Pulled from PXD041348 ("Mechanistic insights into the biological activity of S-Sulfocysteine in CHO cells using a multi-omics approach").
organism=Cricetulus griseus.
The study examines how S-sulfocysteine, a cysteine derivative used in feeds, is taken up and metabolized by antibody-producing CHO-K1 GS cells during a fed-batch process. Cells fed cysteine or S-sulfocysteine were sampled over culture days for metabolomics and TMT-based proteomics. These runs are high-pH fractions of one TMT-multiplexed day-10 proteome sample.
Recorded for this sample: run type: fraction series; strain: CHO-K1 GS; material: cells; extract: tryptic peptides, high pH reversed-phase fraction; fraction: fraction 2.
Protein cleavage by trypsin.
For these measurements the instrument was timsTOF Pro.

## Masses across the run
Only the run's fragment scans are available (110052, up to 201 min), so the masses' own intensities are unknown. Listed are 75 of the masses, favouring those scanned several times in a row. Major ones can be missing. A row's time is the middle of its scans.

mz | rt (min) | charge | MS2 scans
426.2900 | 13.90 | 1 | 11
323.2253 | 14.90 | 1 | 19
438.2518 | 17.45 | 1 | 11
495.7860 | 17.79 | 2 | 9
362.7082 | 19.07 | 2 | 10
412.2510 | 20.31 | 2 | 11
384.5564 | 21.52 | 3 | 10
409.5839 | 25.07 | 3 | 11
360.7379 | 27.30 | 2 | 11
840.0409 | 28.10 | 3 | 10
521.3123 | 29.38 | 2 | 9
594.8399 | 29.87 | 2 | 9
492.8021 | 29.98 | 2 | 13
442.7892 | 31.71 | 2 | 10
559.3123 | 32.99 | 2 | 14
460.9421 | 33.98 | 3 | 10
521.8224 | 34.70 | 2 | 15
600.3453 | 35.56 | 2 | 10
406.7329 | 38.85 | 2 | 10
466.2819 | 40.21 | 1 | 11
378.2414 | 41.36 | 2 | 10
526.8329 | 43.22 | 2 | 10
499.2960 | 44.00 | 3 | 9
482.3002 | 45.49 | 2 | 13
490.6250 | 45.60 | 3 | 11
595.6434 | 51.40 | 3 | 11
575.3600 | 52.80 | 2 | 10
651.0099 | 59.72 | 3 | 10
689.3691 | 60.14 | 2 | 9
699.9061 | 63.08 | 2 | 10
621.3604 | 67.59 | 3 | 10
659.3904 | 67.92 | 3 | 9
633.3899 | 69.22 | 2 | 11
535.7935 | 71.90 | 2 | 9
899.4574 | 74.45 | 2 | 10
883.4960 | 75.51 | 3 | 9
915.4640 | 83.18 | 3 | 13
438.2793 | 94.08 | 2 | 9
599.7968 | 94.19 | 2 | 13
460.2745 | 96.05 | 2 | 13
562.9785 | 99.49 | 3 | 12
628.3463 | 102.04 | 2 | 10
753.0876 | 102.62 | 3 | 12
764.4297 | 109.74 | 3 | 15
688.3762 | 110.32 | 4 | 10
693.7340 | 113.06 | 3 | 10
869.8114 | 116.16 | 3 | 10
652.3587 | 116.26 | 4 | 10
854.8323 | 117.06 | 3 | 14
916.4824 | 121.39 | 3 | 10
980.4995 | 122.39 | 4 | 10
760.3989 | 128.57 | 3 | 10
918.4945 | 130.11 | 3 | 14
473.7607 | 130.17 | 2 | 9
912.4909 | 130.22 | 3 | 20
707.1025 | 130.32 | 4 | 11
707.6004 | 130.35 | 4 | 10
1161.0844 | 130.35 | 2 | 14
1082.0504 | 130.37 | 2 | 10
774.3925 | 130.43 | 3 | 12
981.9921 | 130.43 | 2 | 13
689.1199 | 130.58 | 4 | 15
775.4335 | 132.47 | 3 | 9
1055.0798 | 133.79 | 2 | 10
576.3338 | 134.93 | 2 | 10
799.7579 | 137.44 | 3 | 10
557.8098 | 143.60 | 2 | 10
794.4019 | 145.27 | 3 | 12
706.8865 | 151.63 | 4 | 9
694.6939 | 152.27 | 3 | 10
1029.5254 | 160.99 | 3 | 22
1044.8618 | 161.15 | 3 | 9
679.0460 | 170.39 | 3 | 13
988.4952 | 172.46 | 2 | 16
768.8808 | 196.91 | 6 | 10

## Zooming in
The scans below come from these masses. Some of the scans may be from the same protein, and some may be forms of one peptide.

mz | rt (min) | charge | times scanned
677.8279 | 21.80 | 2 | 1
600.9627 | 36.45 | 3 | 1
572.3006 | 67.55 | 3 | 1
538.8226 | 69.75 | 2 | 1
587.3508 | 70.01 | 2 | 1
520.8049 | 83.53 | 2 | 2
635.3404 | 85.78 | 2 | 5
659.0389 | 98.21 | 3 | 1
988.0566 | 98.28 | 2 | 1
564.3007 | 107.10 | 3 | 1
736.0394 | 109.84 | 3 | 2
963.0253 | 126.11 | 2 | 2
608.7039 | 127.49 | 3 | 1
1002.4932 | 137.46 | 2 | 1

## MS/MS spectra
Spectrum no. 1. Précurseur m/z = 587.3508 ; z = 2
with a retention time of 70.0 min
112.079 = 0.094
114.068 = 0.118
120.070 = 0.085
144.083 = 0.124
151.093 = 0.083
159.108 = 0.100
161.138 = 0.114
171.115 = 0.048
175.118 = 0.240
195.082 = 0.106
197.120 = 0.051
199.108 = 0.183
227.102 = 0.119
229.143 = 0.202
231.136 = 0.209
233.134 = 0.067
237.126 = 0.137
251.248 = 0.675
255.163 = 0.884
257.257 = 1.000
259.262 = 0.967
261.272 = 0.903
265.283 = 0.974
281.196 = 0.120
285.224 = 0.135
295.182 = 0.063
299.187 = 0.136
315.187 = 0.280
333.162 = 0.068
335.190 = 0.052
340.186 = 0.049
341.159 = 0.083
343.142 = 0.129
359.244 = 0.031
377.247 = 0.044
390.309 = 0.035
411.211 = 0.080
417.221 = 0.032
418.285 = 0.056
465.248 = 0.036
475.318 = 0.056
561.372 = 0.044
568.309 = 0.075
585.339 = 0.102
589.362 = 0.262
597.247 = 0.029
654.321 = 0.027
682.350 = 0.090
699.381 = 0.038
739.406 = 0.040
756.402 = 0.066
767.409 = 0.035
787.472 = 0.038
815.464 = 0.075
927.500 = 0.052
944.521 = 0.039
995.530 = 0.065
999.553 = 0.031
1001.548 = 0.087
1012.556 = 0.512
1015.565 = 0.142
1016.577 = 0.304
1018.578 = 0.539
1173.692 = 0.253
ID: (tmtpro)-LGNPEIAR, 90%
From: Cyclin-dependent kinase 4 inhibitor C (Cdkn2c, G3GVX9)
Peaks accounted for: 175.118 -> y1 +R | 359.244 -> y3 +IA | 585.339 -> y5 +PE | 699.381 -> y6 +N | 756.402 -> y7 +G | 475.318 -> b2 +(tmtpro)-LG | 589.362 -> b3 +N | 815.464 -> b5 +PE | 568.309 -> y5-NH3 | 682.350 -> y6-NH3 | 390.309 -> a1 | 561.372 -> a3 | 1173.692 -> p

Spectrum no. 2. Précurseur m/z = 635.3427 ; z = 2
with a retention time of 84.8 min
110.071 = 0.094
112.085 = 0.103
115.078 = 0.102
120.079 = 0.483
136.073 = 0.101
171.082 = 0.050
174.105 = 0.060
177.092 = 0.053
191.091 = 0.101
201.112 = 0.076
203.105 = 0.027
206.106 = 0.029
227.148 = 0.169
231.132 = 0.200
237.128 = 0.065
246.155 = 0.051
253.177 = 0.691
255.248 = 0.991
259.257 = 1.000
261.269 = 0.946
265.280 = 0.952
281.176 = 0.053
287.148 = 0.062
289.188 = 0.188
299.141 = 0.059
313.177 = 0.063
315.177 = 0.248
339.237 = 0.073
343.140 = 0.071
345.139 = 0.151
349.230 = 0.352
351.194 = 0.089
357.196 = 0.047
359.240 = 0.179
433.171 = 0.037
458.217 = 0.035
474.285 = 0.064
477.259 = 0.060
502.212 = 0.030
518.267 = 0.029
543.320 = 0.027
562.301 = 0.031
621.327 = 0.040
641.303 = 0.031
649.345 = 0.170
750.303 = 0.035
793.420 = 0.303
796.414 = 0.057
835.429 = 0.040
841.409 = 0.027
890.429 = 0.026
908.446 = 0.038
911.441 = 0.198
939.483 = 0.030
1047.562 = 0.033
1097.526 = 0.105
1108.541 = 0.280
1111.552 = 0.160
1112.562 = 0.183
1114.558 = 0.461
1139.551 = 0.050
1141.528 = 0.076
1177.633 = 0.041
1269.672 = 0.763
ID: (tmtpro)-GDTAFDLAR, 90%
From: Cyclin-dependent kinase 4 inhibitor C (Cdkn2c, G3GVX9)
Peaks accounted for: 246.155 -> y2 +AR | 359.240 -> y3 +L | 621.327 -> y5 +FD | 793.420 -> y7 +TA | 908.446 -> y8 +D | 477.259 -> b2 +(tmtpro)-GD | 649.345 -> b4 +TA | 796.414 -> b5 +F | 911.441 -> b6 +D | 890.429 -> y8-H2O | 1269.672 -> p | 112.085 -> imm R-NH3 | 120.079 -> imm F

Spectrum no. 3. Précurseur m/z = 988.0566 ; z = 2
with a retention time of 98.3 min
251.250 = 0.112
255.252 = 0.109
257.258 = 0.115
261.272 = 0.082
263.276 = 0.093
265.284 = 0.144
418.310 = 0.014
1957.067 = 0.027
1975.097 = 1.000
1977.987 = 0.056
ID: (tmtpro)-IAAETELNQSYK(tmtpro), 60%
From: Importin-8 isoform X7 (Ipo8, A0A9J7GLU1), if the peptide is right
Peaks accounted for: 1975.097 -> p

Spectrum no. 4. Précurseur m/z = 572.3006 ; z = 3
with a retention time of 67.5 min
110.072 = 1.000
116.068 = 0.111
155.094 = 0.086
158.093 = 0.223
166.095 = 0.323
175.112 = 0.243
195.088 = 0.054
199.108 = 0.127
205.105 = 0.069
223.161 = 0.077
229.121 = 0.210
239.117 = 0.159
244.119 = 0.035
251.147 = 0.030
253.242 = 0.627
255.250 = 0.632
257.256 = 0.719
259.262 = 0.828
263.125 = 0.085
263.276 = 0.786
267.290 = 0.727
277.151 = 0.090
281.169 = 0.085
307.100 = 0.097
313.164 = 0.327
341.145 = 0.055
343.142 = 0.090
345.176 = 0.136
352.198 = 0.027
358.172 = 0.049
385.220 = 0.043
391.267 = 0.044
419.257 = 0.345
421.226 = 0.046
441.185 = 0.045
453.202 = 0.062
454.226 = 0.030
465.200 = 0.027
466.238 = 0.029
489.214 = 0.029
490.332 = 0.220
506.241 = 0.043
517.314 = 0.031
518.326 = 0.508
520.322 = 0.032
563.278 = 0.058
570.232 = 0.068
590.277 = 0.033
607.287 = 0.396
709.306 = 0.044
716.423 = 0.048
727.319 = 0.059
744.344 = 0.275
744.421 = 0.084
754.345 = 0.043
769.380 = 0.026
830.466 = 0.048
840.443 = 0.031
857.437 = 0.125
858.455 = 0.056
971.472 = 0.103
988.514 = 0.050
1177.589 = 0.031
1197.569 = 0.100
ID: (tmtpro)-NVPENLHTMAER, 99%
From: Endoribonuclease LACTB2 (Lactb2, A0A3L7I950)
Peaks accounted for: 506.241 -> y4 | 607.287 -> y5 +T | 744.344 -> y6 +H | 857.437 -> y7 +L | 971.472 -> y8 +N | 1197.569 -> y10 +PE | 419.257 -> b1 +(tmtpro)-N | 518.326 -> b2 +V | 744.421 -> b4 +PE | 158.093 -> y1-NH3 | 358.172 -> y3-NH3 | 489.214 -> y4-NH3 | 727.319 -> y6-NH3 | 590.277 -> y10-H2O²⁺ | 391.267 -> a1 | 490.332 -> a2 | 716.423 -> a4 | 341.145 -> internal-PEN | 352.198 -> internal-LHT | 454.226 -> internal-PENL | 466.238 -> internal-NLHT | 110.072 -> imm H

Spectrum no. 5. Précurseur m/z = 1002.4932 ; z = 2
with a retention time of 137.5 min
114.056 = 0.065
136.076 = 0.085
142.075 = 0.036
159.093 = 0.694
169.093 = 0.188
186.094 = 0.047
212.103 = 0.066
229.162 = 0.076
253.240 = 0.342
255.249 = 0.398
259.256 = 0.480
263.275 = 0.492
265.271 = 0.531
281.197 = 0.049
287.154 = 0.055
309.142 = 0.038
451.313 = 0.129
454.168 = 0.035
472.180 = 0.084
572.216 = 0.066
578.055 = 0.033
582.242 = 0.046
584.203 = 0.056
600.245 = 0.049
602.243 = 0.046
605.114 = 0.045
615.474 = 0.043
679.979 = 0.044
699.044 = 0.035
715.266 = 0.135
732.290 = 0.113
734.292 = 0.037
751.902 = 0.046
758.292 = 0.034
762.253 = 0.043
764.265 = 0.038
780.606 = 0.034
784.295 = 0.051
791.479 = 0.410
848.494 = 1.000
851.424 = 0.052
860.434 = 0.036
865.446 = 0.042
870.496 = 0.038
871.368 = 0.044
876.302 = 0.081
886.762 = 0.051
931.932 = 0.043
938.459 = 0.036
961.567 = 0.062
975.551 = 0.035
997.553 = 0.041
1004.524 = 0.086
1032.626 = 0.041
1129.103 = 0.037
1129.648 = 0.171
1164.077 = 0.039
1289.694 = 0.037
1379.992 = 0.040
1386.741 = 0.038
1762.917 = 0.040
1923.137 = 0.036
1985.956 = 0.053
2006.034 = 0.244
ID: (ac)-AGDWQDC(cam)PALGPGWK(tmtpro), 90%
From: Methyl-CpG-binding domain protein 1 (H671_2g6323, A0A061IH16)
Peaks accounted for: 451.313 -> y1 +K(tmtpro) | 791.479 -> y4 +PGW | 848.494 -> y5 +G | 961.567 -> y6 +L | 1032.626 -> y7 +A | 1129.648 -> y8 +P | 1289.694 -> y9 +C(cam) | 114.056 -> b1 +(ac)-A | 472.180 -> b4 +GDW | 600.245 -> b5 +Q | 715.266 -> b6 +D | 1386.741 -> y10-H2O | 851.424 -> y12-NH3²⁺ | 454.168 -> b4-H2O | 582.242 -> b5-H2O | 212.103 -> internal-GPG | 159.093 -> imm W

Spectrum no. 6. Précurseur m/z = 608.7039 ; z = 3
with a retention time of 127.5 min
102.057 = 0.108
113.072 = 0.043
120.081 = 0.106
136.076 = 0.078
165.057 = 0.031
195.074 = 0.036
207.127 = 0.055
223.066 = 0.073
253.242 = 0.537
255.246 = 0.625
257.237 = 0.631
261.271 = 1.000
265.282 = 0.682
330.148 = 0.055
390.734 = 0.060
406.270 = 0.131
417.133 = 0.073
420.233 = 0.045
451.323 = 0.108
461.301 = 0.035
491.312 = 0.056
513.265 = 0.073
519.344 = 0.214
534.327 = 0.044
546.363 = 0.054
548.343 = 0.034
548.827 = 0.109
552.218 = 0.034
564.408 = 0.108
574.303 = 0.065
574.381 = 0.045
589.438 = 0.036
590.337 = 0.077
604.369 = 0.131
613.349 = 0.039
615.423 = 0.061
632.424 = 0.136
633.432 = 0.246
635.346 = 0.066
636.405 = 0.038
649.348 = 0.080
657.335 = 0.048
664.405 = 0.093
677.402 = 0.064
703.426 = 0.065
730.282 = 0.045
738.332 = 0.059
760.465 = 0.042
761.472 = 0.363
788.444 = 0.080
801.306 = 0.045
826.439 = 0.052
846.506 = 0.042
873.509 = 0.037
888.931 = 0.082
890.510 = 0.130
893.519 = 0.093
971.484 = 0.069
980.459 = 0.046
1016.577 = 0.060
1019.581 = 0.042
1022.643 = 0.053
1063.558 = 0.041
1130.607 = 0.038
ID: (tmtpro)-TLLEEQELLK(tmtpro), 99%
From: Condensin-2 complex subunit D3 (Ncapd3, A0A9J7FXK2)
Peaks accounted for: 451.323 -> y1 +K(tmtpro) | 564.408 -> y2 +L | 406.270 -> b1 +(tmtpro)-T | 519.344 -> b2 +L | 632.424 -> b3 +L | 761.472 -> b4 +E | 890.510 -> b5 +E | 1130.607 -> b7-NH3

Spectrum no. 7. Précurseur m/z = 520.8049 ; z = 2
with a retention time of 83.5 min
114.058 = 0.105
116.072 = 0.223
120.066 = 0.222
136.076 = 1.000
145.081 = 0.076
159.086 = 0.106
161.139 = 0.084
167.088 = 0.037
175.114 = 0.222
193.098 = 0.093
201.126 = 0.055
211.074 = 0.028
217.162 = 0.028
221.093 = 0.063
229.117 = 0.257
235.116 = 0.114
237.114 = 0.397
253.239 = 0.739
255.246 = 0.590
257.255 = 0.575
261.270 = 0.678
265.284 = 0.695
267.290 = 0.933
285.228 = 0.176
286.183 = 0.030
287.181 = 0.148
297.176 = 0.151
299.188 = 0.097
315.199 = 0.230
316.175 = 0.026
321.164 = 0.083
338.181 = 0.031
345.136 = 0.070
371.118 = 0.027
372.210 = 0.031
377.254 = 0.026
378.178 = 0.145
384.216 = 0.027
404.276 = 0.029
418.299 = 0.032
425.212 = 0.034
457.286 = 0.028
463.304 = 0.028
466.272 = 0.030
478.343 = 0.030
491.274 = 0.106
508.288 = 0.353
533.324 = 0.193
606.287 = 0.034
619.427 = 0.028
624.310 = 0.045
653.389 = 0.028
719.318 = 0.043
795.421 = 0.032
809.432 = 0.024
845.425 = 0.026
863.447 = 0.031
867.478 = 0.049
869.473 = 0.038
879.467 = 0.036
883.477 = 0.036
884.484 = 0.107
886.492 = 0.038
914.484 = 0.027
ID: unidentified

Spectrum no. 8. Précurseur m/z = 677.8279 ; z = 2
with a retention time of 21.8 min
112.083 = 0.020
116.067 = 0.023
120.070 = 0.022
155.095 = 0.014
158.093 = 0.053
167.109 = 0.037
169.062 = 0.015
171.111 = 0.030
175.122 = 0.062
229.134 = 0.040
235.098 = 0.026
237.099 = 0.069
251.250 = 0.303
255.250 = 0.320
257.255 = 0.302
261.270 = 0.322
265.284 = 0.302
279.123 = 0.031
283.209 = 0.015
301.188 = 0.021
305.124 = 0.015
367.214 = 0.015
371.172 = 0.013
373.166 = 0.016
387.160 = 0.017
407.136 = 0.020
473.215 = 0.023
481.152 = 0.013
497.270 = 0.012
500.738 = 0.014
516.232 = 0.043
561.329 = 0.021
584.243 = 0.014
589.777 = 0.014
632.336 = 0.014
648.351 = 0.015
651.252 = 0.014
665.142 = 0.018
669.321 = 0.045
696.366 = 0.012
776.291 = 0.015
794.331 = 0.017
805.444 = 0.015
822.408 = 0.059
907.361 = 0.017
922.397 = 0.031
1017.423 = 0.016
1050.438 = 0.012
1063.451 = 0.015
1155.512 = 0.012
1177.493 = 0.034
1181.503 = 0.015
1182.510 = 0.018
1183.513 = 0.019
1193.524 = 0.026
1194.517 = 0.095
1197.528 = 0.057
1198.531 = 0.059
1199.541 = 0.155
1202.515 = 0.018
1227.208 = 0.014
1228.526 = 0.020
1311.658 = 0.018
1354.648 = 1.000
ID: (tmtpro)-QQTC(cam)PTC(cam)R, 90%
From: E3 ubiquitin-protein ligase synoviolin (I79_023844, G3IJ14)
Peaks accounted for: 175.122 -> y1 +R | 794.331 -> y6 | 922.397 -> y7 +Q | 561.329 -> b2 +(tmtpro)-QQ | 822.408 -> b4 +TC(cam) | 158.093 -> y1-NH3 | 516.232 -> y4-NH3 | 669.321 -> p-NH3²⁺

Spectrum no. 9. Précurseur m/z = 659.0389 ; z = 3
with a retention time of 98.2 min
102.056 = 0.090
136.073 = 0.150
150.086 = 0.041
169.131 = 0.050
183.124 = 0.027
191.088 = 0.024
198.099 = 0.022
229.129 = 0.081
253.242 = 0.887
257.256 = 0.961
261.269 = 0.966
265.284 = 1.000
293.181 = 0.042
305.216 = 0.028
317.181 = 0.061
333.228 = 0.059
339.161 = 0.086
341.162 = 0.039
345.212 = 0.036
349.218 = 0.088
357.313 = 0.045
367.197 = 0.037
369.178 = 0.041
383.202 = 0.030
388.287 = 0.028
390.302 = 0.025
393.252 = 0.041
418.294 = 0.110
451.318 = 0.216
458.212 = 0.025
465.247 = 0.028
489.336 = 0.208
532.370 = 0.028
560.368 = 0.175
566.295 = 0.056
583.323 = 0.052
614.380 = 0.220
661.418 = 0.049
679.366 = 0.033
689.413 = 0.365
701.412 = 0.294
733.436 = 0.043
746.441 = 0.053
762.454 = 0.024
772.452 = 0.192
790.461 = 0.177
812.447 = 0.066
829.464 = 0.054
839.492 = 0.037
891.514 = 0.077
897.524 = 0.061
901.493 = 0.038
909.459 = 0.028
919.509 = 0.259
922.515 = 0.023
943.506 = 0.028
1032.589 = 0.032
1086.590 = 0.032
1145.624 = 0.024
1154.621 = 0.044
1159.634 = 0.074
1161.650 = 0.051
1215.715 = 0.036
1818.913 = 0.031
ID: (tmtpro)-IAAETELNQSYK(tmtpro), 99%
From: Importin-8 isoform X7 (Ipo8, A0A9J7GLU1)
Peaks accounted for: 451.318 -> y1 +K(tmtpro) | 614.380 -> y2 +Y | 701.412 -> y3 +S | 829.464 -> y4 +Q | 943.506 -> y5 +N | 418.294 -> b1 +(tmtpro)-I | 489.336 -> b2 +A | 560.368 -> b3 +A | 689.413 -> b4 +E | 790.461 -> b5 +T | 919.509 -> b6 +E | 1032.589 -> b7 +L | 812.447 -> y4-NH3 | 772.452 -> b5-H2O | 901.493 -> b6-H2O | 390.302 -> a1 | 532.370 -> a3 | 661.418 -> a4 | 102.056 -> imm E | 136.073 -> imm Y

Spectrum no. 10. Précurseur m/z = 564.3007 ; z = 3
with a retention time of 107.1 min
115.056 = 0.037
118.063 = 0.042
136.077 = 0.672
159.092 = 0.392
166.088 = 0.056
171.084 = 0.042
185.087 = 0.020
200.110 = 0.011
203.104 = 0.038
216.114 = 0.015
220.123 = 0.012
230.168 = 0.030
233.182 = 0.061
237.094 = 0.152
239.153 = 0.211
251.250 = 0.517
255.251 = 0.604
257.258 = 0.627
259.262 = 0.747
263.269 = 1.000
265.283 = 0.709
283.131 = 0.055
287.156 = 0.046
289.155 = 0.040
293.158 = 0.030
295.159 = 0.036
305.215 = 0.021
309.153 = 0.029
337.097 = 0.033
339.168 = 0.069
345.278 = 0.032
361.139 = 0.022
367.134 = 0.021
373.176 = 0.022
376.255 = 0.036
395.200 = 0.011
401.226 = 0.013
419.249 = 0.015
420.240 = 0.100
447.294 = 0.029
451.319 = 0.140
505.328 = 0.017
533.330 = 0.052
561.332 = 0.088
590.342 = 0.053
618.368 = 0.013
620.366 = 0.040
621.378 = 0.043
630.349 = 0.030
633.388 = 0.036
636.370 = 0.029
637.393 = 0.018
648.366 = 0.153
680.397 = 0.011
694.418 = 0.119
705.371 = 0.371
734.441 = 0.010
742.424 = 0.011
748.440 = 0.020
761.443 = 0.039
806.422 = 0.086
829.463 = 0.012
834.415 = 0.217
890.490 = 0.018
ID: (tmtpro)-DLGDEYGWK(tmtpro), 99%
From: Transmembrane 9 superfamily member (I79_003397, G3GZU9)
Peaks accounted for: 451.319 -> y1 +K(tmtpro) | 637.393 -> y2 +W | 694.418 -> y3 +G | 420.240 -> b1 +(tmtpro)-D | 533.330 -> b2 +L | 590.342 -> b3 +G | 705.371 -> b4 +D | 834.415 -> b5 +E | 620.366 -> y2-NH3 | 505.328 -> a2 | 806.422 -> a5 | 136.077 -> imm Y | 159.092 -> imm W | 305.215 -> intact tag

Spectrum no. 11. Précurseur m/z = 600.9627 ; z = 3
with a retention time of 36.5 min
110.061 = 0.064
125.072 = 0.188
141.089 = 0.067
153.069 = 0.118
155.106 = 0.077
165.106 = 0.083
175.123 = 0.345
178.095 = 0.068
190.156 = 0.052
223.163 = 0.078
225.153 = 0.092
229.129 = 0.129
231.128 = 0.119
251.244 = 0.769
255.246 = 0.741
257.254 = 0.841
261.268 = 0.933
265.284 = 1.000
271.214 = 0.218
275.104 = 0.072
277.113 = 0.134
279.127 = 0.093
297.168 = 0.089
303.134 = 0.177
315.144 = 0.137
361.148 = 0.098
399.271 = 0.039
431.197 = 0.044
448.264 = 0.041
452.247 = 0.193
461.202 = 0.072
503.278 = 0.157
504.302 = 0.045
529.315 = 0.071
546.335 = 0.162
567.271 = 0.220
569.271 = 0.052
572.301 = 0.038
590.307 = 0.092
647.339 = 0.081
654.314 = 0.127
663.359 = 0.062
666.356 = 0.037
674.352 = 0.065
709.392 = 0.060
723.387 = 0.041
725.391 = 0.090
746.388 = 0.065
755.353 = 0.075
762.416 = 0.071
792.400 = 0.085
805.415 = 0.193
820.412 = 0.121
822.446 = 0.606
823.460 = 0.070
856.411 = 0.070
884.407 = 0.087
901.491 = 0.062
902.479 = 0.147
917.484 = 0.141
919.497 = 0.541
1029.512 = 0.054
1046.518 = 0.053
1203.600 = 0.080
ID: no reliable match

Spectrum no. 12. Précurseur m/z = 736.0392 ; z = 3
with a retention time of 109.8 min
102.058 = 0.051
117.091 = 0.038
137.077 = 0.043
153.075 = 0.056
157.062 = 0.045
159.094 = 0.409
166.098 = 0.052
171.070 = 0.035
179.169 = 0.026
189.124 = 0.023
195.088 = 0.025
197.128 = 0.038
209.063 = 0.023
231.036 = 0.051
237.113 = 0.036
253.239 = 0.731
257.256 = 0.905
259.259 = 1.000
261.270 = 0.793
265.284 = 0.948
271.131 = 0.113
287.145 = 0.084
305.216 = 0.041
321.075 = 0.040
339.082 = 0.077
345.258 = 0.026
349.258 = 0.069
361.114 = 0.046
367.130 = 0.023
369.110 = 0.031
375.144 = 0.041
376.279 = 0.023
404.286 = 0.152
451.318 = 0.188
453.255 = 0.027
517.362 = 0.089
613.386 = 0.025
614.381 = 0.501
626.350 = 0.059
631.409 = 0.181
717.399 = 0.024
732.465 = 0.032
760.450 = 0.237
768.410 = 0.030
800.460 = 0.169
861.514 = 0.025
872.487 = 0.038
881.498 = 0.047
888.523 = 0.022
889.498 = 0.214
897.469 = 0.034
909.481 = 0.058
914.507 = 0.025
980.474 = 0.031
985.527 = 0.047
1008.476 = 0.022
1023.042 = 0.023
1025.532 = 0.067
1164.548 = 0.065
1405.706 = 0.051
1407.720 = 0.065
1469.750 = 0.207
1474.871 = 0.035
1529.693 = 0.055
ID: (tmtpro)-VLNEEC(cam)DQNWYK(tmtpro), 99%
From: Growth factor receptor-bound protein 2 isoform X1 (Grb2, A0A9J7GBD5)
Peaks accounted for: 451.318 -> y1 +K(tmtpro) | 614.381 -> y2 +Y | 800.460 -> y3 +W | 914.507 -> y4 +N | 404.286 -> b1 +(tmtpro)-V | 517.362 -> b2 +L | 631.409 -> b3 +N | 760.450 -> b4 +E | 889.498 -> b5 +E | 1164.548 -> b7 +C(cam)D | 897.469 -> y4-NH3 | 1025.532 -> y5-NH3 | 159.094 -> imm W | 305.216 -> intact tag

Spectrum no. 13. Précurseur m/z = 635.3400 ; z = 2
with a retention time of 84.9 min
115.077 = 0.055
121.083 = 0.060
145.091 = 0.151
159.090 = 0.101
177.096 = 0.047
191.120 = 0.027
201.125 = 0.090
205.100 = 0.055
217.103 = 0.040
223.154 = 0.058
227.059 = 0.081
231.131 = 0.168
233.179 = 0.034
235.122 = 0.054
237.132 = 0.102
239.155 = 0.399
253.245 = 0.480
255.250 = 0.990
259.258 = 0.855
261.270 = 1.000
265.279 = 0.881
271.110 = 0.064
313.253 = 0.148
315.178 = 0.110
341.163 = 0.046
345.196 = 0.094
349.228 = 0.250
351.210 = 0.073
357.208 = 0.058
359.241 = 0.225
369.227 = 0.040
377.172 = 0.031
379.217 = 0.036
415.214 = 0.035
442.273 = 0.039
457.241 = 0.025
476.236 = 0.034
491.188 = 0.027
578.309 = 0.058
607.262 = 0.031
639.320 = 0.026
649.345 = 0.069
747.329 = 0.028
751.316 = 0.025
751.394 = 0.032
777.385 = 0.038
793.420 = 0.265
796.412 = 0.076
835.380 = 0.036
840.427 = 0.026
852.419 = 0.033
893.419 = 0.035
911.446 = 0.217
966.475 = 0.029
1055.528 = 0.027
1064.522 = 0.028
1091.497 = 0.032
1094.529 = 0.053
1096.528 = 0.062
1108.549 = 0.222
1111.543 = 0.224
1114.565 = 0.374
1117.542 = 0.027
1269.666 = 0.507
Same precursor as scan 2 and at about the same time. Shared peaks include scan 2's b4, b5, b6, y3 and y7.
ID: (tmtpro)-GDTAFDLAR, 90%
From: Cyclin-dependent kinase 4 inhibitor C (Cdkn2c, G3GVX9)
Peaks accounted for: 359.241 -> y3 +LAR | 793.420 -> y7 | 578.309 -> b3 +(tmtpro)-GDT | 649.345 -> b4 +A | 796.412 -> b5 +F | 911.446 -> b6 +D | 457.241 -> y4-NH3 | 893.419 -> b6-H2O | 1269.666 -> p

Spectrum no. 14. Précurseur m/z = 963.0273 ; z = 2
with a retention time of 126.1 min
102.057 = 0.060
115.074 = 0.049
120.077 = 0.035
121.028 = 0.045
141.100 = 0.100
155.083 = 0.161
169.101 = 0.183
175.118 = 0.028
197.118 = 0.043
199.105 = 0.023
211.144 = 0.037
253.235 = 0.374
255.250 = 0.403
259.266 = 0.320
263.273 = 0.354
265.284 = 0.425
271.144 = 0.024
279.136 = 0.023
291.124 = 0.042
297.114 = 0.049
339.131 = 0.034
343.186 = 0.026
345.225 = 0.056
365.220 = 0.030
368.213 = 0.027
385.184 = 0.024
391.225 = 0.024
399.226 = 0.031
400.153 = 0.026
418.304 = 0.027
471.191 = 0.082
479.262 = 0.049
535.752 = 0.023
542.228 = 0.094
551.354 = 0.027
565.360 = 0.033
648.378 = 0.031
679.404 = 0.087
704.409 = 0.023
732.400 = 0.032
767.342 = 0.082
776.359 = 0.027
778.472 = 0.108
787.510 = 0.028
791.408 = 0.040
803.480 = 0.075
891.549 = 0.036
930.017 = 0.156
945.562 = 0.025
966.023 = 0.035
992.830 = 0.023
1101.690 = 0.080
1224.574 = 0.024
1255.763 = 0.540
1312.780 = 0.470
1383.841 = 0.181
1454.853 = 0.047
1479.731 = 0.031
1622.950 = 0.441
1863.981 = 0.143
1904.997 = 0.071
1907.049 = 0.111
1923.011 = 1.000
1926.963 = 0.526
ID: (ac)-MEPAAAGPGPLIVNNK(tmtpro), 99%
From: Striatin-interacting protein 1 (Strip1, A0A9J7J9C3)
Peaks accounted for: 565.360 -> y2 +NK(tmtpro) | 679.404 -> y3 +N | 778.472 -> y4 +V | 891.549 -> y5 +I | 1101.690 -> y7 +PL | 1255.763 -> y9 +PG | 1312.780 -> y10 +G | 1383.841 -> y11 +A | 1454.853 -> y12 +A | 1622.950 -> y14 +PA | 400.153 -> b3 +(ac)-MEP | 471.191 -> b4 +A | 542.228 -> b5 +A | 767.342 -> b8 +AGP | 648.378 -> y10-NH3²⁺ | 365.220 -> internal-PGPL

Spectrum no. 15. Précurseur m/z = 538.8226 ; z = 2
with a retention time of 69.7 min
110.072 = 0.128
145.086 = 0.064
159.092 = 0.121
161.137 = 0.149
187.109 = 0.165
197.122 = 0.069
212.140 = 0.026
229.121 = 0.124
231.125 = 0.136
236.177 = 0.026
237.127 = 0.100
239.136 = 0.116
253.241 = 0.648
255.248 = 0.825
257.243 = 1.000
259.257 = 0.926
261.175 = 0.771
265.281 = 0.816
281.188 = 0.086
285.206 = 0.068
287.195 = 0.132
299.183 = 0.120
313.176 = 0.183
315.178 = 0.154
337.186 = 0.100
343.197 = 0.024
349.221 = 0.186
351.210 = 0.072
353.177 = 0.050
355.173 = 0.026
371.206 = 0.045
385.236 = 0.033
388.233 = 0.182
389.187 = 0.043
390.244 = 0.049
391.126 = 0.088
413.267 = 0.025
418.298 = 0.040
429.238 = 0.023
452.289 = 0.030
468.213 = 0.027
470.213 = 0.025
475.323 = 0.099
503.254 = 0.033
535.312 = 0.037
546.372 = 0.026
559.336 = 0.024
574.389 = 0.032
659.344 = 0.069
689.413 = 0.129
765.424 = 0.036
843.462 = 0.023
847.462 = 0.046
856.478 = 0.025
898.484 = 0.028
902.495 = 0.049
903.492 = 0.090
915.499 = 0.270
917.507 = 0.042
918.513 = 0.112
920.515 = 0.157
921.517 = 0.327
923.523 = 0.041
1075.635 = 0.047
ID: (tmtpro)-LGVDVNR, 85%
From: Striatin-interacting protein 1 (Strip1, A0A9J7J9C3)
Peaks accounted for: 388.233 -> y3 +VNR | 503.254 -> y4 +D | 659.344 -> y6 +GV | 418.298 -> b1 +(tmtpro)-L | 475.323 -> b2 +G | 574.389 -> b3 +V | 689.413 -> b4 +D | 371.206 -> y3-NH3

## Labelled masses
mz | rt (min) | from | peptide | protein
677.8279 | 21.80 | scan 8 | (tmtpro)-QQTC(cam)PTC(cam)R | E3 ubiquitin-protein ligase synoviolin (G3IJ14)
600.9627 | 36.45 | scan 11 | no label | -
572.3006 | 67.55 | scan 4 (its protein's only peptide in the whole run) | (tmtpro)-NVPENLHTMAER | Lactb2 (rests on one peptide)
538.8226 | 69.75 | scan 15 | (tmtpro)-LGVDVNR | Strip1
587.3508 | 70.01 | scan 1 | (tmtpro)-LGNPEIAR | Cdkn2c
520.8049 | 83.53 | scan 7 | no label | -
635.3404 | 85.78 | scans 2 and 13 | (tmtpro)-GDTAFDLAR | Cdkn2c
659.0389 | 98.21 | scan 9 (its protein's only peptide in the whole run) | (tmtpro)-IAAETELNQSYK(tmtpro) | Ipo8 (rests on one peptide)
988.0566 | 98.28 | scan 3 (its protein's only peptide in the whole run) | (tmtpro)-IAAETELNQSYK(tmtpro) (uncertain) | Ipo8, if the peptide is right (rests on one peptide)
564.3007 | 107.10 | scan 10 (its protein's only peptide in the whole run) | (tmtpro)-DLGDEYGWK(tmtpro) | Transmembrane 9 superfamily member (G3GZU9) (rests on one peptide)
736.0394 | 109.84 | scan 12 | (tmtpro)-VLNEEC(cam)DQNWYK(tmtpro) | Grb2
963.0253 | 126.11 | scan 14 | (ac)-MEPAAAGPGPLIVNNK(tmtpro) | Strip1
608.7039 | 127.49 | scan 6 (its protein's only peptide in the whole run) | (tmtpro)-TLLEEQELLK(tmtpro) | Ncapd3 (rests on one peptide)
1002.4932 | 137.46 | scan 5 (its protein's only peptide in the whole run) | (ac)-AGDWQDC(cam)PALGPGWK(tmtpro) | Methyl-CpG-binding domain protein 1 (A0A061IH16) (rests on one peptide)

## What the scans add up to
- Scans 1, 2 and 13: 2 peptides of Cyclin-dependent kinase 4 inhibitor C (Cdkn2c, G3GVX9). These scans cover residues 47-54 and 137-145 of its 168 residues.
- Scans 14 and 15: 2 peptides of Striatin-interacting protein 1 (Strip1, A0A9J7J9C3). These scans cover residues 1-16 and 575-581 of its 849 residues.